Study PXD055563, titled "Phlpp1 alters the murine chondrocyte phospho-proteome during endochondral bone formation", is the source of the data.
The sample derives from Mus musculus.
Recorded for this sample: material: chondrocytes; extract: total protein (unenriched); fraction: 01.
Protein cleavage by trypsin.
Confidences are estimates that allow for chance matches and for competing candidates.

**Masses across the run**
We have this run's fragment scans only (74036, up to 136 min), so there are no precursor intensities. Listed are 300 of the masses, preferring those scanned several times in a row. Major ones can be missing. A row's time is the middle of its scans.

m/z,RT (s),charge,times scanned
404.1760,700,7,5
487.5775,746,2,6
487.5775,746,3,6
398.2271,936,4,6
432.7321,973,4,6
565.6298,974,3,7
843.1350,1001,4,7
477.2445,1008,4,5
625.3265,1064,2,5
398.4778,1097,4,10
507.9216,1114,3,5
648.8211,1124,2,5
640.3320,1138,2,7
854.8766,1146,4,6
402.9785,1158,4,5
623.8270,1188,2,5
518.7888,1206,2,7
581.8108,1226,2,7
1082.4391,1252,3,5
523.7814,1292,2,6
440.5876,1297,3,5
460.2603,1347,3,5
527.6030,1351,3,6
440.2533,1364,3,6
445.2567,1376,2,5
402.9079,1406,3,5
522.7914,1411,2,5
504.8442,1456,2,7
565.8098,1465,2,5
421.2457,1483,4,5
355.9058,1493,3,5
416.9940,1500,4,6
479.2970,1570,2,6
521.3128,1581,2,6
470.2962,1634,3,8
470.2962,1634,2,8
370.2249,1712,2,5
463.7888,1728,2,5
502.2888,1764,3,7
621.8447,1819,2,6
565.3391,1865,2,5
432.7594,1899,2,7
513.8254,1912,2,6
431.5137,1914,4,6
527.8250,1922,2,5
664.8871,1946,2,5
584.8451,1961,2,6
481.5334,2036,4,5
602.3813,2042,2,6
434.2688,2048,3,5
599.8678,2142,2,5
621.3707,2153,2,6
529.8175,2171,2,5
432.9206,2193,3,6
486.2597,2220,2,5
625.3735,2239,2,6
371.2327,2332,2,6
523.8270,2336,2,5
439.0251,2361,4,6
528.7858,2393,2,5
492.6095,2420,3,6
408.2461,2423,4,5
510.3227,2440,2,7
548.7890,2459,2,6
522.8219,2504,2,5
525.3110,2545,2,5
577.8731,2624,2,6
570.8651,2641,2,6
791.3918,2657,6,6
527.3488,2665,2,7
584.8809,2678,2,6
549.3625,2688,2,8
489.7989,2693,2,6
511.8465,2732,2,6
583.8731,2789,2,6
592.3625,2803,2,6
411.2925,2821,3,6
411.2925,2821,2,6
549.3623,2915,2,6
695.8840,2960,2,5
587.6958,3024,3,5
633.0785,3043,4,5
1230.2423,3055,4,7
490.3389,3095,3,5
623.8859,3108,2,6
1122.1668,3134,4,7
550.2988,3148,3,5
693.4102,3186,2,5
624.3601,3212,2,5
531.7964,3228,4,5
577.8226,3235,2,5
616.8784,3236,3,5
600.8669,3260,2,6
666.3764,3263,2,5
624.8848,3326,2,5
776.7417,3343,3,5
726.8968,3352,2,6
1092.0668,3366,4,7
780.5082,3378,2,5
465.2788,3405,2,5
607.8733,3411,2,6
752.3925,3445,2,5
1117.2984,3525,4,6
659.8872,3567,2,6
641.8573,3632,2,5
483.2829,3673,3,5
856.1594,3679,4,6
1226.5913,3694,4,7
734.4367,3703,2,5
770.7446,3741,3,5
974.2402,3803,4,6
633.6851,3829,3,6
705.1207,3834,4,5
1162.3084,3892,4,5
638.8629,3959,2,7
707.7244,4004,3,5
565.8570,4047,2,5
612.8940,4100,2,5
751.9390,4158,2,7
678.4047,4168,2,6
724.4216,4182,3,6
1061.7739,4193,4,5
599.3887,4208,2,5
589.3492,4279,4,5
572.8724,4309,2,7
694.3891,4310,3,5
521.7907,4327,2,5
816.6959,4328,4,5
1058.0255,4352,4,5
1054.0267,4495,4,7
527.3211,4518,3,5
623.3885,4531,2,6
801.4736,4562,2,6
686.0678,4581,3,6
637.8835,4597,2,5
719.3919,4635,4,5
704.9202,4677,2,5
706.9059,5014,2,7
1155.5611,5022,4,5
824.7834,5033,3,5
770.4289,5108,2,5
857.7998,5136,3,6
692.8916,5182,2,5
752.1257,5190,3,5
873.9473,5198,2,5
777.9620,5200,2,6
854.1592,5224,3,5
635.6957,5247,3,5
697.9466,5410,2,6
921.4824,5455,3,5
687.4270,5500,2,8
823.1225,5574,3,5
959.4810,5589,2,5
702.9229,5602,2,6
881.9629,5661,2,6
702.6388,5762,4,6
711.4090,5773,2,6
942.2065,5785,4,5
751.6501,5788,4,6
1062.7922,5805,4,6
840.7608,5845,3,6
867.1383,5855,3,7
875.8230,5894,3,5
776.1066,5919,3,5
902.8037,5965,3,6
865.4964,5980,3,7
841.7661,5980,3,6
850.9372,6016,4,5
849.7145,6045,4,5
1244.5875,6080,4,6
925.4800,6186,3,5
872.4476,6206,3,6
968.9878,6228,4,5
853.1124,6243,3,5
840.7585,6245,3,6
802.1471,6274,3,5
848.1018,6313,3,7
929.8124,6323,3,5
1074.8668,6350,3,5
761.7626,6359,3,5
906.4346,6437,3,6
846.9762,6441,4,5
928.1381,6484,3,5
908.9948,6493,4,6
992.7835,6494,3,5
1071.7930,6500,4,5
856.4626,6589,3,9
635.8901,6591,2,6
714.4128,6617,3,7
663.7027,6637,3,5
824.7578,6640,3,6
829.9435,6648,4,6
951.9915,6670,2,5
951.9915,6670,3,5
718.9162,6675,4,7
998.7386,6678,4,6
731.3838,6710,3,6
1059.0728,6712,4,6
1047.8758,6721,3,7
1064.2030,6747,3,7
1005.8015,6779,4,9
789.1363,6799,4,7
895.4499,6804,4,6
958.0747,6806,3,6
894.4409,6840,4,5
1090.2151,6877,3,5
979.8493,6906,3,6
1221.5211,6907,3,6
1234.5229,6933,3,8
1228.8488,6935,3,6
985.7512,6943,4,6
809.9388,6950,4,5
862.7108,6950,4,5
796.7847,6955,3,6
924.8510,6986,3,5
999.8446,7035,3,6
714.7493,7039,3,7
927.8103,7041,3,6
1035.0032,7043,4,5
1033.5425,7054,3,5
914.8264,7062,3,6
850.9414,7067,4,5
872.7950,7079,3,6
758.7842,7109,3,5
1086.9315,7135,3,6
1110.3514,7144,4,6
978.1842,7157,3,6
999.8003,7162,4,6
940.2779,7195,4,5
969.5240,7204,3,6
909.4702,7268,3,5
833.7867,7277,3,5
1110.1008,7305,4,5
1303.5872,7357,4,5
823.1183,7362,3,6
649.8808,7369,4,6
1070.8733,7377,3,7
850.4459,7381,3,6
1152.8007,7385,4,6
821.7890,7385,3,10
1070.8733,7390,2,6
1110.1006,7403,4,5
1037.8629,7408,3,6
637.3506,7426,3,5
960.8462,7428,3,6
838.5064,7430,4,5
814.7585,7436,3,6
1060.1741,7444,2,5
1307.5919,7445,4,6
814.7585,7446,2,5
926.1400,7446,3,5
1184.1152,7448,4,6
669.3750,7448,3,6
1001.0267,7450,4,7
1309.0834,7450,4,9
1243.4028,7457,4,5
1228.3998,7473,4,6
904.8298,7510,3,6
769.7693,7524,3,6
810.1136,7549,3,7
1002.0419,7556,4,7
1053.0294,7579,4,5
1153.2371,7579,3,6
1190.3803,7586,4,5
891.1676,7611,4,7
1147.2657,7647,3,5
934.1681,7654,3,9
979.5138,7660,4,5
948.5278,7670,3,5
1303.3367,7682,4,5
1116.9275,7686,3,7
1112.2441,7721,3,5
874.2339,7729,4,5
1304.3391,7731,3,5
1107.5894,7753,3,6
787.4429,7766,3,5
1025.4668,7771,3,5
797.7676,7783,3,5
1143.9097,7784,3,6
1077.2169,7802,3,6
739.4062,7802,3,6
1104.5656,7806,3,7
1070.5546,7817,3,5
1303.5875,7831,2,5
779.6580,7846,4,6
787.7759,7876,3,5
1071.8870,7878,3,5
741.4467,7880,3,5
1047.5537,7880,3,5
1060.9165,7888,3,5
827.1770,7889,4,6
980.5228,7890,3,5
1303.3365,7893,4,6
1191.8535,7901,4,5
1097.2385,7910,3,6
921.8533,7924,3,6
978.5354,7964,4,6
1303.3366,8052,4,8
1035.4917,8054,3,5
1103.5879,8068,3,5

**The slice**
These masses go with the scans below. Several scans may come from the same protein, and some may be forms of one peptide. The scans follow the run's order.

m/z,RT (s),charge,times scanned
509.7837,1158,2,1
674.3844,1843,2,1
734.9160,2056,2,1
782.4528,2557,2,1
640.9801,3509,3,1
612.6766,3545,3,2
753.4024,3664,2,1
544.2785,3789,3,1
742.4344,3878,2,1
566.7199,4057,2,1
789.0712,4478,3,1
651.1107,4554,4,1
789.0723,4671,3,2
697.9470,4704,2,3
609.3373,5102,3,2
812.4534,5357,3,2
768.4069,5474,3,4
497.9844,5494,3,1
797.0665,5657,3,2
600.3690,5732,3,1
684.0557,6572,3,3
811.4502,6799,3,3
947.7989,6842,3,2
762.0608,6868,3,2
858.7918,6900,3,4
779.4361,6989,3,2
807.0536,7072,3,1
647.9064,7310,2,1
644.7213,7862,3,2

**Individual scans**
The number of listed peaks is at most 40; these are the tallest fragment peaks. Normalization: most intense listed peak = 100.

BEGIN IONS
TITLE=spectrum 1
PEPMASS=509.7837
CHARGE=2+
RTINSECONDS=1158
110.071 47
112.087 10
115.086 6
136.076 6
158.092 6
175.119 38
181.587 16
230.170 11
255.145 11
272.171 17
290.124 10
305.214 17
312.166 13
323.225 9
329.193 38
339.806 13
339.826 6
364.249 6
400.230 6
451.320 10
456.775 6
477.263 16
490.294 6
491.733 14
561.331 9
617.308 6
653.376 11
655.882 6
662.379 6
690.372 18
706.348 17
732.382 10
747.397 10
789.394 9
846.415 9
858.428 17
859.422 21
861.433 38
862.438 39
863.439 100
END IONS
Peptide candidates: {"[TMTpro]-GQAEGPR": "98%"}
Protein: Threonine--tRNA ligase 2, cytoplasmic (Tars3, Q8BLY2)
Annotated peaks: 112.087 [imm(R-NH3)] | 158.092 [y1-NH3] | 175.119 [y1] | 255.145 [y2-NH3] | 272.171 [y2] | 305.214 [tag ion] | 312.166 [y3-NH3] | 329.193 [y3] | 490.294 [b2] | 561.331 [b3] | 662.379 [a4] | 690.372 [b4] | 747.397 [b5]

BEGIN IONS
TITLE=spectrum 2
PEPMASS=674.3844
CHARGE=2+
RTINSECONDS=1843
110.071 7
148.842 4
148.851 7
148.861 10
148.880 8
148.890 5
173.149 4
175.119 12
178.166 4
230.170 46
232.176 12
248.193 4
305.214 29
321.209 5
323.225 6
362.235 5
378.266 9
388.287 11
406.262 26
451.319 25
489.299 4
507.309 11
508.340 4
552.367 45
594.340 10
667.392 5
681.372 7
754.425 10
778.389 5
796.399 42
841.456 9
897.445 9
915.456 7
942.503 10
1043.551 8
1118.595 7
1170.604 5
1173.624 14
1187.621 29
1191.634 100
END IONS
Peptide candidates: {"[TMTpro]-TSTSDTK[TMTpro]": "80%", "[TMTpro]-TTSSDTK[TMTpro]": "20%"}
The order of two neighbouring residues is in doubt.
Protein: Zinc finger and SCAN domain-containing protein 12 (Zscan12, Q9Z1D7), if the peptide is right
Annotated peaks (best match): 305.214 [tag ion] | 378.266 [a1] | 406.262 [b1] | 451.319 [y1] | 552.367 [y2] | 594.340 [b3] | 667.392 [y3] | 681.372 [b4] | 754.425 [y4] | 778.389 [b5-H2O] | 796.399 [b5] | 897.445 [b6] | 942.503 [y6]

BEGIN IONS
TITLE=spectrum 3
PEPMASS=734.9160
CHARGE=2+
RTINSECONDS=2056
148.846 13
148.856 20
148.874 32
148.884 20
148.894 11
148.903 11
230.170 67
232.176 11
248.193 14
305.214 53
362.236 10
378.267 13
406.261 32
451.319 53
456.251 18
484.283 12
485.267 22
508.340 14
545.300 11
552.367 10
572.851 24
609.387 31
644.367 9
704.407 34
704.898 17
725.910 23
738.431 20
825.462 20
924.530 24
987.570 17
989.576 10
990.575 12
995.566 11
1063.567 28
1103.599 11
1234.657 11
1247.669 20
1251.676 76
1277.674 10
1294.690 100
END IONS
Peptide candidates: {"[TMTpro]-TPNNTEGK[TMTpro]": "95%"}
Protein: Round spermatid basic protein 1-like (Rsbn1l, D3Z0K6)
Annotated peaks: 305.214 [tag ion] | 378.267 [a1] | 406.261 [b1] | 451.319 [y1] | 508.340 [y2] | 725.910 [p-H2O++] | 738.431 [y4] | 1063.567 [y7]

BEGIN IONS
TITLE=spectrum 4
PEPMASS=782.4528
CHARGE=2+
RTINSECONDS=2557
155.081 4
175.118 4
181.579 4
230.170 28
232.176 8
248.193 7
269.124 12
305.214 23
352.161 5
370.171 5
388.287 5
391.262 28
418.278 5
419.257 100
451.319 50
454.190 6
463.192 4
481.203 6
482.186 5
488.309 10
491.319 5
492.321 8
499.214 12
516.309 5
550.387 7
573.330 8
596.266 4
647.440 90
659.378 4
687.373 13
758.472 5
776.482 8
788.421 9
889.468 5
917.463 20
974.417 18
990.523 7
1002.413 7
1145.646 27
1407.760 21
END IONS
Peptide candidates: {"[TMTpro]-NPGNTEPVK[TMTpro]": "99%"}
Protein: Pre-rRNA-processing protein TSR1 homolog (Tsr1, Q5SWD9)
Annotated peaks: 155.081 [internal PG] | 269.124 [internal PGN] | 305.214 [tag ion] | 370.171 [internal PGNT] | 391.262 [a1] | 419.257 [b1] | 451.319 [y1] | 499.214 [internal PGNTE] | 516.309 [b2] | 550.387 [y2] | 573.330 [b3] | 596.266 [internal PGNTEP] | 647.440 [y3] | 659.378 [a4] | 687.373 [b4] | 758.472 [y4-H2O] | 776.482 [y4] | 788.421 [b5] | 889.468 [a6] | 917.463 [b6] | 1145.646 [y8]

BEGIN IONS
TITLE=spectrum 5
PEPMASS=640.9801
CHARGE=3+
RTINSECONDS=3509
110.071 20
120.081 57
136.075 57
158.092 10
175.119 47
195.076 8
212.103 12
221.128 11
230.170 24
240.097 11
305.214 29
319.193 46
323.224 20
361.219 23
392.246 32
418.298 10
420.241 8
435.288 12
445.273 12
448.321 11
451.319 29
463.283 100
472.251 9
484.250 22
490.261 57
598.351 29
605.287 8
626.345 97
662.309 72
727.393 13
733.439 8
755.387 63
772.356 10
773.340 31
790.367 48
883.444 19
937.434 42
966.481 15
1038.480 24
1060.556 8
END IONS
Peptide candidates: {"[TMTpro]-SAYEQTFQGDESVR": "99%"}
Protein: Prolow-density lipoprotein receptor-related protein 1 (Lrp1, Q91ZX7)
Annotated peaks: 120.081 [imm(F)] | 136.075 [imm(Y)] | 158.092 [y1-NH3] | 175.119 [y1] | 305.214 [tag ion] | 361.219 [y3] | 392.246 [b1] | 435.288 [a2] | 445.273 [b2-H2O] | 463.283 [b2] | 472.251 [y4-H2O] | 490.261 [y4] | 598.351 [a3] | 605.287 [y5] | 626.345 [b3] | 662.309 [y6] | 727.393 [a4] | 755.387 [b4] | 772.356 [y7-H2O] | 773.340 [y7-NH3] | 790.367 [y7] | 883.444 [b5] | 937.434 [y8] | 966.481 [b6-H2O] | 1038.480 [y9]

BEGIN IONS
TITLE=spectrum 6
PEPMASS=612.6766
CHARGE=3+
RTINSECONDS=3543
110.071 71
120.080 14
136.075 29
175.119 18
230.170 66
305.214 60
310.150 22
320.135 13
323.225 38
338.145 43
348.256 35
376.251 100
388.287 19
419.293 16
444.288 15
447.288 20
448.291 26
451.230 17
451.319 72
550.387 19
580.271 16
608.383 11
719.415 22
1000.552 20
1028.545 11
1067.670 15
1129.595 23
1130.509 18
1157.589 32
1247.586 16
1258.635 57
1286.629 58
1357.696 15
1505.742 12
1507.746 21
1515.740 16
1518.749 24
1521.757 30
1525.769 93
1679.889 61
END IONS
Peptide candidates: {"[TMTpro]-RFQYEEEVK[TMTpro]": "99%"}
Protein: Crooked neck-like protein 1 (Crnkl1, P63154)
Annotated peaks: 120.080 [imm(F)] | 136.075 [imm(Y)] | 305.214 [tag ion] | 451.319 [y1] | 550.387 [y2] | 608.383 [b2] | 719.415 [b3-NH3] | 1000.552 [a5] | 1028.545 [b5] | 1129.595 [a6] | 1157.589 [b6] | 1258.635 [a7] | 1286.629 [b7] | 1357.696 [y8-H2O]

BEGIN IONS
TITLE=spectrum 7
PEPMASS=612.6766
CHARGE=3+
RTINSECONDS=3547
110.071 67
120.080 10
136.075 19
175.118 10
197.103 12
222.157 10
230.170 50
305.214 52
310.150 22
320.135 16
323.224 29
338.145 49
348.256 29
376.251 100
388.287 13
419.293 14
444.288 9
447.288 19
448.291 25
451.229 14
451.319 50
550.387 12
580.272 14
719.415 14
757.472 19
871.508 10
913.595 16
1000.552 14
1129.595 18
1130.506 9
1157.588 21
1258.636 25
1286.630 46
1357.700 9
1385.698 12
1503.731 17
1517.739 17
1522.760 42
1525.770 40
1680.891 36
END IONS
Same precursor as scan 6 and at about the same time. Shared peaks include that scan's b6, b7, y1 and y2.
Peptide candidates: {"[TMTpro]-RFQYEEEVK[TMTpro]": "90%"}
Protein: Crooked neck-like protein 1 (Crnkl1, P63154)
Annotated peaks: 120.080 [imm(F)] | 136.075 [imm(Y)] | 305.214 [tag ion] | 451.319 [y1] | 550.387 [y2] | 719.415 [b3-NH3] | 1129.595 [a6] | 1157.588 [b6] | 1258.636 [a7] | 1286.630 [b7] | 1357.700 [y8-H2O] | 1385.698 [b8]

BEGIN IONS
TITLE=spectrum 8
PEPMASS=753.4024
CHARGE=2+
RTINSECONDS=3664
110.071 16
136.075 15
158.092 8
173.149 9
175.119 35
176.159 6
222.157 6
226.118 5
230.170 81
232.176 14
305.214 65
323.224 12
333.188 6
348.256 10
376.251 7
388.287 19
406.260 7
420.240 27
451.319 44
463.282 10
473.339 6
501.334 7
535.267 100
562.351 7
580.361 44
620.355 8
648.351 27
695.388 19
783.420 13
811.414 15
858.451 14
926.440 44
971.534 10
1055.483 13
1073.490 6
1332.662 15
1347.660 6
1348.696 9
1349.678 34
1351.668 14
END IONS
Peptide candidates: {"[TMTpro]-DDLYDEK[TMTpro]": "99%"}
Protein: Pre-rRNA-processing protein TSR1 homolog (Tsr1, Q5SWD9)
Annotated peaks: 136.075 [imm(Y)] | 305.214 [tag ion] | 420.240 [b1] | 451.319 [y1] | 535.267 [b2] | 562.351 [y2-H2O] | 580.361 [y2] | 620.355 [a3] | 648.351 [b3] | 695.388 [y3] | 783.420 [a4] | 811.414 [b4] | 858.451 [y4] | 926.440 [b5] | 971.534 [y5] | 1055.483 [b6]

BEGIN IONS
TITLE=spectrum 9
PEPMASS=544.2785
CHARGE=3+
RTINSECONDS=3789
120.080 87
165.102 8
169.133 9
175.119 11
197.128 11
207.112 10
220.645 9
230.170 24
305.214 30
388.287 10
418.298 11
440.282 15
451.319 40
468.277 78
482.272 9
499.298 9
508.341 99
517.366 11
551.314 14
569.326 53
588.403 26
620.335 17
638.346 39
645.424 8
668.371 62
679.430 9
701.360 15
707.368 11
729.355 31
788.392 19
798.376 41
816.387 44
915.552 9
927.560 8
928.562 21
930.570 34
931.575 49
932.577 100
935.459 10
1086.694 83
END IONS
Peptide candidates: {"[TMTpro]-YTC[Carbamidomethyl]SFC[Carbamidomethyl]GK[TMTpro]": "99%"}
Protein: Large ribosomal subunit protein eL43 (Rpl37a, P61514)
Annotated peaks: 120.080 [imm(F)] | 305.214 [tag ion] | 440.282 [a1] | 451.319 [y1] | 468.277 [b1] | 508.341 [y2] | 551.314 [b2-H2O] | 569.326 [b2] | 668.371 [y3] | 701.360 [a3] | 729.355 [b3] | 788.392 [a4] | 798.376 [b4-H2O] | 816.387 [b4]

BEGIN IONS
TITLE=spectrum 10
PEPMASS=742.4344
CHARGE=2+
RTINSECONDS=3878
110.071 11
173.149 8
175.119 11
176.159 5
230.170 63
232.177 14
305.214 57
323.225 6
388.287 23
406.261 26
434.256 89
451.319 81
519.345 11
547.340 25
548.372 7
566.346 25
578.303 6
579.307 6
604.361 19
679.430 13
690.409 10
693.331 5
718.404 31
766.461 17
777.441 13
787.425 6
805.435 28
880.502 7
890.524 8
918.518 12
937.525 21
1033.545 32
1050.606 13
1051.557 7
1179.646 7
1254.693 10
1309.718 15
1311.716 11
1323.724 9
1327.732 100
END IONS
Peptide candidates: {"[TMTpro]-ELGNSLDK[TMTpro]": "99%"}
Protein: U4/U6 small nuclear ribonucleoprotein Prp31 (Prpf31, Q8CCF0)
Annotated peaks: 305.214 [tag ion] | 406.261 [a1] | 434.256 [b1] | 451.319 [y1] | 519.345 [a2] | 547.340 [b2] | 566.346 [y2] | 604.361 [b3] | 679.430 [y3] | 690.409 [a4] | 718.404 [b4] | 766.461 [y4] | 777.441 [a5] | 787.425 [b5-H2O] | 805.435 [b5] | 880.502 [y5] | 890.524 [a6] | 918.518 [b6] | 937.525 [y6] | 1033.545 [b7] | 1050.606 [y7]

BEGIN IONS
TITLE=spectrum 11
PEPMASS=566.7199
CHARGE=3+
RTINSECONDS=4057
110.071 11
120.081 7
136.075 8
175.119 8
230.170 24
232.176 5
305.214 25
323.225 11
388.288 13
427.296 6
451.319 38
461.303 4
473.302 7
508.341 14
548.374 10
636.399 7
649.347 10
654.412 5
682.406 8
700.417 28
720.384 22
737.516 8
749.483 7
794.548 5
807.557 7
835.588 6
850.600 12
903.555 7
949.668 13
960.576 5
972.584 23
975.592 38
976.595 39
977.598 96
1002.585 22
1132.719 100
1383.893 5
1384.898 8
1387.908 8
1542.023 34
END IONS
Peptide candidates: {"[TMTpro]-K[TMTpro]LVIQGK[TMTpro]": "75%", "[TMTpro]-K[TMTpro]LVLQGK[TMTpro]": "10%"}
Mass alone cannot separate the I and L versions.
Protein: RNA-binding protein 5 (Rbm5, Q91YE7) (or a close relative)
Annotated peaks (best match): 305.214 [tag ion] | 451.319 [y1] | 508.341 [y2] | 636.399 [y3] | 737.516 [b1] | 749.483 [y4] | 850.600 [b2] | 949.668 [b3]

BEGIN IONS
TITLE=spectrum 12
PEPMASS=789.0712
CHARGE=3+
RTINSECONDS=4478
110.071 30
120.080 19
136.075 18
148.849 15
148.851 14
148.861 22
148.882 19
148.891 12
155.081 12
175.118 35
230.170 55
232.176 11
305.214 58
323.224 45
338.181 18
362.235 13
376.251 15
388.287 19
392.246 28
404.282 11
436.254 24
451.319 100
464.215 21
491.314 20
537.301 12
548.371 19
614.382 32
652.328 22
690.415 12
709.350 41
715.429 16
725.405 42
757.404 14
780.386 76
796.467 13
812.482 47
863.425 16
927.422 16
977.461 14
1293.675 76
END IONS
Peptide candidates: {"[TMTpro]-MTN[Deamidated]GAM[Oxidation]NVEIGNPTYK[TMTpro]": "99%"}
Protein: Prolow-density lipoprotein receptor-related protein 1 (Lrp1, Q91ZX7)
Annotated peaks: 136.075 [imm(Y)] | 305.214 [tag ion] | 436.254 [b1] | 451.319 [y1] | 537.301 [b2] | 614.382 [y2] | 652.328 [b3] | 709.350 [b4] | 715.429 [y3] | 780.386 [b5] | 812.482 [y4] | 863.425 [b6-CH4SO] | 927.422 [b6] | 977.461 [b7-CH4SO]

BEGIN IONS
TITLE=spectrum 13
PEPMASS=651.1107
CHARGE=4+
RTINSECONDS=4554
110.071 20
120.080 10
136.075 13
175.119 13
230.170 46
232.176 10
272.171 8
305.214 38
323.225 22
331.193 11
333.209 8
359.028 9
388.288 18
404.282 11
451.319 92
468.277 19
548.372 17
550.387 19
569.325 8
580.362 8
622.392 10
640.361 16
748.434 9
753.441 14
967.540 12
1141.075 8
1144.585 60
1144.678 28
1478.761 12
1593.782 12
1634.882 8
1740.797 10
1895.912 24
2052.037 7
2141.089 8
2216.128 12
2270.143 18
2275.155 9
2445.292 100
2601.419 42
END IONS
Peptide candidates: {"[TMTpro]-YTALVDQEEK[TMTpro]EDVK[TMTpro] with a sodium ion in place of a proton (+21.982 Da); the site is not settled": "90%"}
Protein: ATP synthase peripheral stalk subunit d, mitochondrial (Atp5pd, Q9DCX2)
Annotated peaks: 136.075 [imm(Y)] | 305.214 [tag ion] | 333.209 [y3++] | 451.319 [y1] | 468.277 [b1] | 550.387 [y2] | 569.325 [b2] | 640.361 [b3] | 753.441 [b4] | 967.540 [b6] | 1634.882 [y8] | 2052.037 [b12] | 2601.419 [p]

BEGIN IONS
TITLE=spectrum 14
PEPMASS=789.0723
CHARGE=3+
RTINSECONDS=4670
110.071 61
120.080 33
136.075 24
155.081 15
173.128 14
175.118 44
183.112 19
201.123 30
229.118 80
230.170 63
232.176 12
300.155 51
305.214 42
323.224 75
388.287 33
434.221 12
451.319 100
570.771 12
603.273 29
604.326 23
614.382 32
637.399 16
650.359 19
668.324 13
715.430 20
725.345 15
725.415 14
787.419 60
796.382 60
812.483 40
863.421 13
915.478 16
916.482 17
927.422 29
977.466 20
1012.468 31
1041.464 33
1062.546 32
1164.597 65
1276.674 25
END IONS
Same precursor as scan 12, but 3 min later. A modification may sit on another residue here, which would move the fragments between the two sites. The peaks in common include that scan's b6, y1, y2, y3 and y4.
Peptide candidates: {"[TMTpro]-M[Oxidation]TN[Deamidated]GAMNVEIGNPTYK[TMTpro]": "98%"}
Protein: Prolow-density lipoprotein receptor-related protein 1 (Lrp1, Q91ZX7)
Annotated peaks: 136.075 [imm(Y)] | 300.155 [internal EIG] | 305.214 [tag ion] | 451.319 [y1] | 604.326 [b3-CH4SO] | 614.382 [y2] | 668.324 [b3] | 715.430 [y3] | 725.345 [b4] | 796.382 [b5] | 812.483 [y4] | 863.421 [b6-CH4SO] | 927.422 [b6] | 977.466 [b7-CH4SO] | 1041.464 [b7]

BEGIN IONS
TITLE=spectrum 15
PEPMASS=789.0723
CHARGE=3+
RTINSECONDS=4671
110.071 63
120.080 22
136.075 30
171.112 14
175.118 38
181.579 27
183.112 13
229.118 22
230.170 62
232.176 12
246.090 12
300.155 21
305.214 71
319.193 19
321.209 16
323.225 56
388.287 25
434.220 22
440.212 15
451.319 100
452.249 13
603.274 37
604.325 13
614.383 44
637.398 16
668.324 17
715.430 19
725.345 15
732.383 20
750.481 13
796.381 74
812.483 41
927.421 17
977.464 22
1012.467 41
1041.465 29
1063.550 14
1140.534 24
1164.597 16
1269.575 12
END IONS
Same precursor as scan 14 and at about the same time. Recurring here: scan 14's b4, b5, b6, b7, y1, y2, y3 and y4.
Peptide candidates: {"[TMTpro]-M[Oxidation]TN[Deamidated]GAMNVEIGNPTYK[TMTpro]": "98%"}
Protein: Prolow-density lipoprotein receptor-related protein 1 (Lrp1, Q91ZX7)
Annotated peaks: 136.075 [imm(Y)] | 300.155 [internal EIG] | 305.214 [tag ion] | 451.319 [y1] | 452.249 [b1] | 604.325 [b3-CH4SO] | 614.383 [y2] | 668.324 [b3] | 715.430 [y3] | 725.345 [b4] | 732.383 [b5-CH4SO] | 796.381 [b5] | 812.483 [y4] | 927.421 [b6] | 977.464 [b7-CH4SO] | 1041.465 [b7] | 1140.534 [b8] | 1269.575 [b9]

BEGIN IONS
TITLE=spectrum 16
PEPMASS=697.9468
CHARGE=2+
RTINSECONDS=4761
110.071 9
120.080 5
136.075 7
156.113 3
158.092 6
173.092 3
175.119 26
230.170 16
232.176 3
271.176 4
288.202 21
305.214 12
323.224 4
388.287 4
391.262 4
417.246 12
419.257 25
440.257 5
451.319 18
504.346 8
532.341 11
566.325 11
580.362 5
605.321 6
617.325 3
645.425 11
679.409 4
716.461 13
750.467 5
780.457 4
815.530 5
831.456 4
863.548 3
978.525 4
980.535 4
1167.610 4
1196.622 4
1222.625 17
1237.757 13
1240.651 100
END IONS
Peptide candidates: {"[TMTpro]-NILAVEK[TMTpro]": "99%"}
Protein: Ras GTPase-activating protein 2 (Rasa2, P58069)
Annotated peaks: 305.214 [tag ion] | 391.262 [a1] | 419.257 [b1] | 451.319 [y1] | 504.346 [a2] | 532.341 [b2] | 580.362 [y2] | 645.425 [b3] | 716.461 [b4] | 750.467 [y4] | 815.530 [b5] | 863.548 [y5]
Probably co-isolated: [TMTpro]-NFITAEELR, 2+, precursor 698.89. Ions: 175.119 [y1] | 288.202 [y2] | 417.246 [y3] | 566.325 [b2] | 617.325 [y5] | 679.409 [b3] | 780.457 [b4] | 831.456 [y7] | 978.525 [y8] | 980.535 [b6]

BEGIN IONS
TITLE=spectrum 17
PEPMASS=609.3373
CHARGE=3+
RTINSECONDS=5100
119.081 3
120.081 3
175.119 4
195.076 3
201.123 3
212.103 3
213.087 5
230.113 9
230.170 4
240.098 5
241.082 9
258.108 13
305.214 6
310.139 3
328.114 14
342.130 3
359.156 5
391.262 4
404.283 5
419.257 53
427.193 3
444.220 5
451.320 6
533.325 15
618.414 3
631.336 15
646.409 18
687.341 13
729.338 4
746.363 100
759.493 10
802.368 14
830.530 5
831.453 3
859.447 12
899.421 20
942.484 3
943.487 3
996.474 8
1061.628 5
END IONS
Peptide candidates: {"[TMTpro]-VEILAPPN[Deamidated]GSVPGDR": "99%"}
Protein: Aminoacyl tRNA synthase complex-interacting multifunctional protein 1 (Aimp1, P31230)
Annotated peaks: 175.119 [y1] | 305.214 [tag ion] | 310.139 [internal PPN[Deamidated]] | 359.156 [internal N[Deamidated]GSV] | 404.283 [b1] | 427.193 [y4-NH3] | 444.220 [y4] | 533.325 [b2] | 618.414 [a3] | 646.409 [b3] | 687.341 [y7] | 759.493 [b4] | 802.368 [y8] | 830.530 [b5] | 899.421 [y9] | 996.474 [y10]

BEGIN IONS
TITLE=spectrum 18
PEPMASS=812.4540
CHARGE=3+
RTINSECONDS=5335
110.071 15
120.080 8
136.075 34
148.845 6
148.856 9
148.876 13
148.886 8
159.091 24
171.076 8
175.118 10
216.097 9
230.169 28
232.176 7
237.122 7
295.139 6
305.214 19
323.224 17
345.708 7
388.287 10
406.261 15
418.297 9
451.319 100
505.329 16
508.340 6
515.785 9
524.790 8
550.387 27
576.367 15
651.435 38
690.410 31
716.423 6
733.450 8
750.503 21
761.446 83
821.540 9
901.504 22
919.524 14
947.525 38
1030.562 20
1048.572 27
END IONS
Peptide candidates: {"[TMTpro]-TVAGGAWTYNTTSAVTVK[TMTpro]": "99%"}
Protein: Large ribosomal subunit protein eL43 (Rpl37a, P61514)
Annotated peaks: 136.075 [imm(Y)] | 159.091 [imm(W)] | 216.097 [internal NT] | 305.214 [tag ion] | 406.261 [b1] | 451.319 [y1] | 505.329 [b2] | 550.387 [y2] | 576.367 [b3] | 651.435 [y3] | 690.410 [b5] | 733.450 [a6] | 750.503 [y4] | 761.446 [b6] | 821.540 [y5] | 919.524 [a7] | 947.525 [b7] | 1030.562 [b8-H2O] | 1048.572 [b8]

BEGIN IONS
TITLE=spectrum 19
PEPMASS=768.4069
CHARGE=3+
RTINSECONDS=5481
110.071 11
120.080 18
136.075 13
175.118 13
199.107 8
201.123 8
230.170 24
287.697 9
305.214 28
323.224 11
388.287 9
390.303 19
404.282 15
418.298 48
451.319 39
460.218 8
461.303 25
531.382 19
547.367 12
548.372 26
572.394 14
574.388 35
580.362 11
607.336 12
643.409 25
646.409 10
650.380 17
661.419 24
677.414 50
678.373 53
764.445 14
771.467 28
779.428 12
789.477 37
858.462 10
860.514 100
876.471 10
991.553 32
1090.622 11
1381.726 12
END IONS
Peptide candidates: {"[TMTpro]-GVLSQAMVMC[Carbamidomethyl]ASSPEK[TMTpro]": "99%"}
Protein: Aminoacyl tRNA synthase complex-interacting multifunctional protein 1 (Aimp1, P31230)
Annotated peaks: 201.123 [internal LS] | 305.214 [tag ion] | 451.319 [y1] | 461.303 [b2] | 574.388 [b3] | 580.362 [y2] | 643.409 [b4-H2O] | 661.419 [b4] | 677.414 [y3] | 764.445 [y4] | 771.467 [b5-H2O] | 789.477 [b5] | 860.514 [b6] | 991.553 [b7] | 1090.622 [b8]

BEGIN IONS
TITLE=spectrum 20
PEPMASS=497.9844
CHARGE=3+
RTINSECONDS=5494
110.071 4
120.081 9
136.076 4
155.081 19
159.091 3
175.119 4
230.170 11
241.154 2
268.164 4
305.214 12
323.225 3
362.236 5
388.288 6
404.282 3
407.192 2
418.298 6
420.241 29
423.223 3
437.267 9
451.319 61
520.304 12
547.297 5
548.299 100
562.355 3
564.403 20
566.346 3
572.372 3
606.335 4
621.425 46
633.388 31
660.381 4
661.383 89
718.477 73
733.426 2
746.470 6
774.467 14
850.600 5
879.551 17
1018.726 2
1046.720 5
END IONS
Peptide candidates: {"[TMTpro]-DQLIPGLK[TMTpro]": "99%"}
Protein: Pterin-4-alpha-carbinolamine dehydratase 2 (Pcbd2, Q9CZL5)
Annotated peaks: 155.081 [internal PG] | 268.164 [internal IPG] | 305.214 [tag ion] | 420.241 [b1] | 451.319 [y1] | 520.304 [a2] | 548.299 [b2] | 564.403 [y2] | 621.425 [y3] | 633.388 [a3] | 661.383 [b3] | 718.477 [y4] | 746.470 [p++] | 774.467 [b4]

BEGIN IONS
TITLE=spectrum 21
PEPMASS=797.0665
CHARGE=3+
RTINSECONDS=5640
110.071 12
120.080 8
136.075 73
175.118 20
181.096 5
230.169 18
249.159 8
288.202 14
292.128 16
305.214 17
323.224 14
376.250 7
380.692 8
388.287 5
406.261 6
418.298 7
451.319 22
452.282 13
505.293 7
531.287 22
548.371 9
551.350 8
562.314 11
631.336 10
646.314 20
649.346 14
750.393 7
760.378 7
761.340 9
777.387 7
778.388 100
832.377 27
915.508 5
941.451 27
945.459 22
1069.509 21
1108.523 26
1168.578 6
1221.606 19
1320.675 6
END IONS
Peptide candidates: {"[TMTpro]-AEGSEYQVLYIADDNEIR": "99%"}
Protein: Prolow-density lipoprotein receptor-related protein 1 (Lrp1, Q91ZX7)
Annotated peaks: 136.075 [imm(Y)] | 175.118 [y1] | 288.202 [y2] | 292.128 [internal YQ] | 305.214 [tag ion] | 376.250 [b1] | 505.293 [b2] | 531.287 [y4] | 562.314 [b3] | 631.336 [b4-H2O] | 646.314 [y5] | 649.346 [b4] | 750.393 [a5] | 760.378 [b5-H2O] | 761.340 [y6] | 778.388 [b5] | 832.377 [y7] | 941.451 [b6] | 945.459 [y8] | 1069.509 [b7] | 1108.523 [y9] | 1168.578 [b8] | 1221.606 [y10] | 1320.675 [y11]

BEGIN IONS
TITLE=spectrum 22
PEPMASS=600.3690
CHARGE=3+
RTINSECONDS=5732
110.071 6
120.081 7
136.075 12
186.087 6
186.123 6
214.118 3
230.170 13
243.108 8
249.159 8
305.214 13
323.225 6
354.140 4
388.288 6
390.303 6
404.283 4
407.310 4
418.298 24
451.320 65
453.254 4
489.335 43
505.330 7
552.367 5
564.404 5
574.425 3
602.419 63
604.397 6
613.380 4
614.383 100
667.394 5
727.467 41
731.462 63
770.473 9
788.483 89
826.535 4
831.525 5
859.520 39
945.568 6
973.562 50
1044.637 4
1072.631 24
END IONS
Peptide candidates: {"[TMTpro]-IALEGANVIYK[TMTpro]": "99%"}
Protein: TATA box-binding protein-like 1 (Tbpl1, P62340)
Annotated peaks: 136.075 [imm(Y)] | 186.087 [internal AN] | 186.123 [internal NV-CO] | 214.118 [internal NV] | 243.108 [internal GAN] | 305.214 [tag ion] | 390.303 [a1] | 418.298 [b1] | 451.320 [y1] | 489.335 [b2] | 574.425 [a3] | 602.419 [b3] | 614.383 [y2] | 727.467 [y3] | 731.462 [b4] | 770.473 [b5-H2O] | 788.483 [b5] | 826.535 [y4] | 831.525 [a6] | 859.520 [b6] | 945.568 [a7] | 973.562 [b7] | 1044.637 [a8] | 1072.631 [b8]

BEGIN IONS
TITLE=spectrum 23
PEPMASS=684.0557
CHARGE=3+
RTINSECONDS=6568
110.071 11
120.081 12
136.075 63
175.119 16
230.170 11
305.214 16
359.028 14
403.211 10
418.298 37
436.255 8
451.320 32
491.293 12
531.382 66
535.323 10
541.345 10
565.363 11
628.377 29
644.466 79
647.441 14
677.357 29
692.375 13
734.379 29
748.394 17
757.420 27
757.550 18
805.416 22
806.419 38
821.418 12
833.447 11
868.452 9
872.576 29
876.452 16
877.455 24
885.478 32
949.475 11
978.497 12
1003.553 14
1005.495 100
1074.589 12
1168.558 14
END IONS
Peptide candidates: {"[TMTpro]-LLLLDTQQESGM[Oxidation]LLR": "99%"}
Protein: Pre-rRNA-processing protein TSR1 homolog (Tsr1, Q5SWD9)
Annotated peaks: 175.119 [y1] | 305.214 [tag ion] | 418.298 [b1] | 531.382 [b2] | 541.345 [y5-CH4SO] | 628.377 [y6-CH4SO] | 644.466 [b3] | 692.375 [y6] | 757.420 [y7-CH4SO] | 757.550 [b4] | 821.418 [y7] | 872.576 [b5] | 885.478 [y8-CH4SO] | 949.475 [y8]

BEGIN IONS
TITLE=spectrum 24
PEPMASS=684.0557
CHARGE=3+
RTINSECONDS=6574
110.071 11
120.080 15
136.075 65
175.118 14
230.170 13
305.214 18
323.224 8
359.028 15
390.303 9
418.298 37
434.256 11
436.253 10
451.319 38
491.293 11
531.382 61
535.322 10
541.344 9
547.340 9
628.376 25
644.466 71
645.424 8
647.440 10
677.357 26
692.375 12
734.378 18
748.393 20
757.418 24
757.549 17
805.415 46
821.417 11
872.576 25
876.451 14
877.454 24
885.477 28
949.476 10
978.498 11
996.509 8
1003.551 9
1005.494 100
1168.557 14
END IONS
The same precursor as scan 23 and at about the same time. Recurring here: scan 23's b2, b3, b4, b5, y1, y6, y7 and y8.
Peptide candidates: {"[TMTpro]-LLLLDTQQESGM[Oxidation]LLR": "99%"}
Protein: Pre-rRNA-processing protein TSR1 homolog (Tsr1, Q5SWD9)
Annotated peaks: 175.118 [y1] | 305.214 [tag ion] | 390.303 [a1] | 418.298 [b1] | 531.382 [b2] | 541.344 [y5-CH4SO] | 628.376 [y6-CH4SO] | 644.466 [b3] | 692.375 [y6] | 757.418 [y7-CH4SO] | 757.549 [b4] | 821.417 [y7] | 872.576 [b5] | 885.477 [y8-CH4SO] | 949.476 [y8]

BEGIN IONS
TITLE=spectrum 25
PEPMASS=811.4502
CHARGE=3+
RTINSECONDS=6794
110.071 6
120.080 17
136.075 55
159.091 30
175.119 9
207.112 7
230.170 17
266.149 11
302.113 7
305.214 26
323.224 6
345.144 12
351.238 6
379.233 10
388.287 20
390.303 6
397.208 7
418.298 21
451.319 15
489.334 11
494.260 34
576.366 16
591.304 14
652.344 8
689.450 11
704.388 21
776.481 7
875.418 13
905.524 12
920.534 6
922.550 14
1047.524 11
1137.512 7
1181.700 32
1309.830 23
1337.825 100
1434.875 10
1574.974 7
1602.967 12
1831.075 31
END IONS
Peptide candidates: {"[TMTpro]-LASLSEK[TMTpro]PPAIDWAYY": "99%"}
Protein: ATP synthase peripheral stalk subunit d, mitochondrial (Atp5pd, Q9DCX2)
Annotated peaks: 136.075 [imm(Y)] | 159.091 [imm(W)] | 266.149 [internal PPA] | 302.113 [internal DW] | 305.214 [tag ion] | 345.144 [y2] | 379.233 [internal PPAI] | 390.303 [a1] | 397.208 [internal PAID] | 418.298 [b1] | 489.334 [b2] | 494.260 [internal PPAID] | 576.366 [b3] | 689.450 [b4] | 776.481 [b5] | 905.524 [b6] | 1309.830 [a7] | 1337.825 [b7] | 1434.875 [b8] | 1574.974 [a10] | 1602.967 [b10] | 1831.075 [b12]

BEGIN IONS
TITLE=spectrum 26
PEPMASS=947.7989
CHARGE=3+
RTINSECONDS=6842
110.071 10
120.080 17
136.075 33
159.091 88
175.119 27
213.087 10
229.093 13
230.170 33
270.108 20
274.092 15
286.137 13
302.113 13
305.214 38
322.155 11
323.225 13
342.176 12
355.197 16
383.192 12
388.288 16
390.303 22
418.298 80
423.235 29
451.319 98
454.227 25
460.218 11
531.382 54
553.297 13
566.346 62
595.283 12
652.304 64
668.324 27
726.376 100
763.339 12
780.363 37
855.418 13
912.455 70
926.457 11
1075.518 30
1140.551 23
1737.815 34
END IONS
Peptide candidates: {"TGLSNPDGLAVDWVGGNLYWC[Carbamidomethyl]DK[TMTpro]": "90%"}
Protein: Prolow-density lipoprotein receptor-related protein 1 (Lrp1, Q91ZX7)
Annotated peaks: 136.075 [imm(Y)] | 159.091 [imm(W)] | 213.087 [internal PD] | 229.093 [internal GGN] | 270.108 [internal PDG] | 286.137 [internal DGL] | 302.113 [internal DW] | 305.214 [tag ion] | 342.176 [internal GGNL] | 383.192 [internal PDGL] | 451.319 [y1] | 454.227 [internal PDGLA] | 553.297 [internal PDGLAV] | 566.346 [y2] | 726.376 [y3] | 855.418 [b9] | 912.455 [y4] | 926.457 [b10] | 1075.518 [y5] | 1140.551 [b12]

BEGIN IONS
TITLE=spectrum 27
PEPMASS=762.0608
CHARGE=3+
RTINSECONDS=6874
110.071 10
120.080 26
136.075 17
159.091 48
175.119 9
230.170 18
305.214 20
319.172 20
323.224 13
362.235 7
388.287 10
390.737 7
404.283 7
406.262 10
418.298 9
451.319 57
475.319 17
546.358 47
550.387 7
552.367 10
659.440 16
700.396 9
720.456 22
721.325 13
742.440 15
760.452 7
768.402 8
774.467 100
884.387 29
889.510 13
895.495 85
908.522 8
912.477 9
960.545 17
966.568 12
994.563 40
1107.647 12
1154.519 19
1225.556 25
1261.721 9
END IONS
Peptide candidates: {"[TMTpro]-GIAIDWVAGNVYWTDSGR": "99%"}
Protein: Prolow-density lipoprotein receptor-related protein 1 (Lrp1, Q91ZX7)
Annotated peaks: 136.075 [imm(Y)] | 159.091 [imm(W)] | 175.119 [y1] | 305.214 [tag ion] | 319.172 [y3] | 362.235 [b1] | 475.319 [b2] | 546.358 [b3] | 659.440 [b4] | 721.325 [y6] | 774.467 [b5] | 884.387 [y7] | 960.545 [b6] | 1154.519 [y10] | 1225.556 [y11]

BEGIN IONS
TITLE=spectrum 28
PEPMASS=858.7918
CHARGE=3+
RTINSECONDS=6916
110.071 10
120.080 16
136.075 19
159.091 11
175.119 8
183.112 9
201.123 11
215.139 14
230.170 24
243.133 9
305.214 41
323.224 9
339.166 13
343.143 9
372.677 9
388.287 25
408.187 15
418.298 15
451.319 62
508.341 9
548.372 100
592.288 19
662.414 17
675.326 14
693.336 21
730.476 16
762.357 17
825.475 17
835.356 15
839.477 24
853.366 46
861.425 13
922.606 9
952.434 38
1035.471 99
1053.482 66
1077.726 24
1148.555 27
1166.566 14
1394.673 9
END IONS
Peptide candidates: {"[TMTpro]-N[Deamidated]GDTC[Carbamidomethyl]VTLLDLELYNPK[TMTpro]": "98%"}
Protein: Prolow-density lipoprotein receptor-related protein 1 (Lrp1, Q91ZX7)
Annotated peaks: 136.075 [imm(Y)] | 183.112 [internal VT-H2O] | 201.123 [internal VT] | 215.139 [internal TL] | 243.133 [internal LE] | 305.214 [tag ion] | 451.319 [y1] | 548.372 [y2] | 592.288 [b3] | 662.414 [y3] | 675.326 [b4-H2O] | 693.336 [b4] | 825.475 [y4] | 835.356 [b5-H2O] | 853.366 [b5] | 952.434 [b6] | 1035.471 [b7-H2O] | 1053.482 [b7] | 1148.555 [b8-H2O] | 1166.566 [b8] | 1394.673 [b10]

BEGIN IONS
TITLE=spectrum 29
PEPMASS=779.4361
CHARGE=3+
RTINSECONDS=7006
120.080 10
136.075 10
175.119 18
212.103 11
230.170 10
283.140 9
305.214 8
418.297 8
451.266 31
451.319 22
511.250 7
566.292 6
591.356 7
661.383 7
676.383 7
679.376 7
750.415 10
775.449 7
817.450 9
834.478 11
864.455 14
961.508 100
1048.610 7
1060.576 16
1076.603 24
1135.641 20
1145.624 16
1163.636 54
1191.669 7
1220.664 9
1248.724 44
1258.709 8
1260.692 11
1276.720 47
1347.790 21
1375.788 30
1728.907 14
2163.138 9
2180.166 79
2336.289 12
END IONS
Peptide candidates: {"[TMTpro]-RFPELESLVPNALDYIR": "99%"}
Protein: U4/U6 small nuclear ribonucleoprotein Prp31 (Prpf31, Q8CCF0)
Annotated peaks: 120.080 [imm(F)] | 136.075 [imm(Y)] | 175.119 [y1] | 212.103 [internal PN] | 283.140 [internal PNA] | 305.214 [tag ion] | 451.266 [y3] | 511.250 [internal PNALD] | 566.292 [y4] | 591.356 [b2-NH3] | 679.376 [y5] | 750.415 [y6] | 817.450 [b4-NH3] | 834.478 [b4] | 864.455 [y7] | 961.508 [y8] | 1048.610 [a6] | 1060.576 [y9] | 1076.603 [b6] | 1135.641 [a7] | 1145.624 [b7-H2O] | 1163.636 [b7] | 1248.724 [a8] | 1258.709 [b8-H2O] | 1260.692 [y11] | 1276.720 [b8] | 1347.790 [a9] | 1375.788 [b9] | 1728.907 [y15] | 2336.289 [p]

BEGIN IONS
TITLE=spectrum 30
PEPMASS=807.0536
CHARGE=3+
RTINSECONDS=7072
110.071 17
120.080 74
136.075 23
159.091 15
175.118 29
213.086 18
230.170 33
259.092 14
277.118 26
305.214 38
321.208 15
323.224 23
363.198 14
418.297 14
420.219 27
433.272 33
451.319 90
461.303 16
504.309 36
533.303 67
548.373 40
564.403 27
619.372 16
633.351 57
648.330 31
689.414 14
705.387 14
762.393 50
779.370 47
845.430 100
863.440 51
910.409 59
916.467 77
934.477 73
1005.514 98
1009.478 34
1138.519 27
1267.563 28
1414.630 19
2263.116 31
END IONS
Peptide candidates: {"[TMTpro]-QAEETAAFEEVMMDIGSTR": "99%"}
Protein: CREB-regulated transcription coactivator 2 (Crtc2, Q3U182)
Annotated peaks: 120.080 [imm(F)] | 175.118 [y1] | 259.092 [internal EE] | 277.118 [internal FE] | 305.214 [tag ion] | 363.198 [y3] | 420.219 [y4] | 433.272 [b1] | 504.309 [b2] | 533.303 [y5] | 633.351 [b3] | 648.330 [y6] | 762.393 [b4] | 779.370 [y7] | 845.430 [b5-H2O] | 863.440 [b5] | 910.409 [y8] | 916.467 [b6-H2O] | 934.477 [b6] | 1005.514 [b7] | 1009.478 [y9] | 1138.519 [y10] | 1267.563 [y11] | 1414.630 [y12]

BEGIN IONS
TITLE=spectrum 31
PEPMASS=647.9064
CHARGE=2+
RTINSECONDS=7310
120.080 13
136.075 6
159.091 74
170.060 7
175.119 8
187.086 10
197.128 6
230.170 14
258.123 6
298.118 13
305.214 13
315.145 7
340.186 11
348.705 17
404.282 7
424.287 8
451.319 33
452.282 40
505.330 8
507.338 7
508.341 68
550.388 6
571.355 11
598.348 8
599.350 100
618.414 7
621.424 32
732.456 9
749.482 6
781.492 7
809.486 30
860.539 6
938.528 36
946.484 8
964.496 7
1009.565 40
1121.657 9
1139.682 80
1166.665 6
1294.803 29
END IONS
Peptide candidates: {"[TMTpro]-VTILELFR": "90%"}
Protein: Solute carrier family 2, facilitated glucose transporter member 1 (Slc2a1, P17809)
Annotated peaks: 120.080 [imm(F)] | 175.119 [y1] | 305.214 [tag ion] | 404.282 [b1] | 505.330 [b2] | 618.414 [b3] | 860.539 [b5] | 1294.803 [p]
Probably co-isolated: [TMTpro]-FFPLEAWQIGK[TMTpro], 3+, precursor 648.71. Ions: 451.319 [y1] | 508.341 [y2] | 599.350 [b2] | 621.424 [y3] | 749.482 [y4] | 809.486 [b4] | 938.528 [b5] | 1009.565 [b6]

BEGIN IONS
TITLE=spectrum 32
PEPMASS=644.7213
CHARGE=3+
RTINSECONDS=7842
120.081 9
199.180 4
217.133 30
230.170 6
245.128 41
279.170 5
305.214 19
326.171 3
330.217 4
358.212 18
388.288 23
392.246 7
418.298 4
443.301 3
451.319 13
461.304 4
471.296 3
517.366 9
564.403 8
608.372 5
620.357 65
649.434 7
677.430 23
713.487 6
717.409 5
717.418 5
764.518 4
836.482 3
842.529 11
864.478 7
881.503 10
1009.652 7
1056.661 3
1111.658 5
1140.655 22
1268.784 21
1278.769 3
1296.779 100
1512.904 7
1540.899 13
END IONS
Peptide candidates: {"[TMTpro]-SLDPFK[TMTpro]PFIIF": "99%"}
Protein: Prolow-density lipoprotein receptor-related protein 1 (Lrp1, Q91ZX7)
Annotated peaks: 120.081 [imm(F)] | 217.133 [internal PF-CO] | 245.128 [internal PF] | 279.170 [y2] | 305.214 [tag ion] | 326.171 [internal LDP] | 358.212 [internal PFI] | 392.246 [b1] | 471.296 [internal PFII] | 608.372 [y7++] | 620.357 [b3] | 677.430 [internal PFK[TMTpro]] | 717.409 [b4] | 836.482 [a5] | 864.478 [b5] | 1268.784 [a6] | 1278.769 [b6-H2O] | 1296.779 [b6] | 1512.904 [a8] | 1540.899 [b8]

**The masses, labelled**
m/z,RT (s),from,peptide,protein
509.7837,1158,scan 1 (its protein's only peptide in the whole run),[TMTpro]-GQAEGPR,Tars3 (rests on one peptide)
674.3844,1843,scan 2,[TMTpro]-TSTSDTK[TMTpro] (uncertain),"Zscan12, if the peptide is right"
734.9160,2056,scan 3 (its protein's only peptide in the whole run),[TMTpro]-TPNNTEGK[TMTpro],Rsbn1l (rests on one peptide)
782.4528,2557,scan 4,[TMTpro]-NPGNTEPVK[TMTpro],Tsr1
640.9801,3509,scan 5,[TMTpro]-SAYEQTFQGDESVR,Lrp1
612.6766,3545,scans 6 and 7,[TMTpro]-RFQYEEEVK[TMTpro],Crnkl1
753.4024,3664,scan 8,[TMTpro]-DDLYDEK[TMTpro],Tsr1
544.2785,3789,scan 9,[TMTpro]-YTC[Carbamidomethyl]SFC[Carbamidomethyl]GK[TMTpro],Rpl37a
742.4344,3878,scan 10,[TMTpro]-ELGNSLDK[TMTpro],Prpf31
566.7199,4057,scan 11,[TMTpro]-K[TMTpro]LVIQGK[TMTpro] (I or L uncertain),Rbm5 (or a close relative)
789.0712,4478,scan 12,[TMTpro]-MTN[Deamidated]GAM[Oxidation]NVEIGNPTYK[TMTpro],Lrp1
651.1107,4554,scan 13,"[TMTpro]-YTALVDQEEK[TMTpro]EDVK[TMTpro] and a sodium ion in place of a proton (+21.982 Da), position not fixed by the fragments",Atp5pd
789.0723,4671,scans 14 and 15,[TMTpro]-M[Oxidation]TN[Deamidated]GAMNVEIGNPTYK[TMTpro],Lrp1
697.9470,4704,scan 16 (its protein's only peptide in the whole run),[TMTpro]-NILAVEK[TMTpro],Rasa2 (rests on one peptide)
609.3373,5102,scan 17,[TMTpro]-VEILAPPN[Deamidated]GSVPGDR,Aimp1
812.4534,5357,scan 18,[TMTpro]-TVAGGAWTYNTTSAVTVK[TMTpro],Rpl37a
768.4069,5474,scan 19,[TMTpro]-GVLSQAMVMC[Carbamidomethyl]ASSPEK[TMTpro],Aimp1
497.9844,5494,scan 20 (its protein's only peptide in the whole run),[TMTpro]-DQLIPGLK[TMTpro],Pcbd2 (rests on one peptide)
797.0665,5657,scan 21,[TMTpro]-AEGSEYQVLYIADDNEIR,Lrp1
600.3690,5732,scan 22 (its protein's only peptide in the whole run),[TMTpro]-IALEGANVIYK[TMTpro],Tbpl1 (rests on one peptide)
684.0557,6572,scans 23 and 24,[TMTpro]-LLLLDTQQESGM[Oxidation]LLR,Tsr1
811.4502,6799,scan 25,[TMTpro]-LASLSEK[TMTpro]PPAIDWAYY,Atp5pd
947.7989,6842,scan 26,TGLSNPDGLAVDWVGGNLYWC[Carbamidomethyl]DK[TMTpro],Lrp1
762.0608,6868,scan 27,[TMTpro]-GIAIDWVAGNVYWTDSGR,Lrp1
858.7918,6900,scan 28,[TMTpro]-N[Deamidated]GDTC[Carbamidomethyl]VTLLDLELYNPK[TMTpro],Lrp1
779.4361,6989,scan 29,[TMTpro]-RFPELESLVPNALDYIR,Prpf31
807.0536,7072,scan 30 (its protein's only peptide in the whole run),[TMTpro]-QAEETAAFEEVMMDIGSTR,Crtc2 (rests on one peptide)
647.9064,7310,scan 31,[TMTpro]-VTILELFR,Slc2a1
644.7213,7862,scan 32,[TMTpro]-SLDPFK[TMTpro]PFIIF,Lrp1

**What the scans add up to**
- Scans 4, 8, 23 and 24: 3 peptides of Pre-rRNA-processing protein TSR1 homolog (Tsr1, Q5SWD9). These scans cover residues 220-234, 455-461 and 600-608 of its 803 residues.
- Scans 5, 12, 14, 15, 21, 26, 27, 28 and 32: 7 peptides of Prolow-density lipoprotein receptor-related protein 1 (Lrp1, Q91ZX7). These scans cover residues 311-327, 1264-1274, 3100-3122, 3863-3880, 3889-3902, 3963-3980 and 4460-4475 of its 4545 residues.
- Scans 9 and 18: 2 peptides of Large ribosomal subunit protein eL43 (Rpl37a, P61514). These scans cover residues 37-44 and 63-80 of its 92 residues.
- Scans 10 and 29: 2 peptides of U4/U6 small nuclear ribonucleoprotein Prp31 (Prpf31, Q8CCF0). These scans cover residues 121-137 and 141-148 of its 499 residues.
- Scans 13 and 25: 2 peptides of ATP synthase peripheral stalk subunit d, mitochondrial (Atp5pd, Q9DCX2). These scans cover residues 42-57 and 86-99 of its 161 residues.
- Scans 17 and 19: 2 peptides of Aminoacyl tRNA synthase complex-interacting multifunctional protein 1 (Aimp1, P31230). These scans cover residues 218-248 of its 310 residues.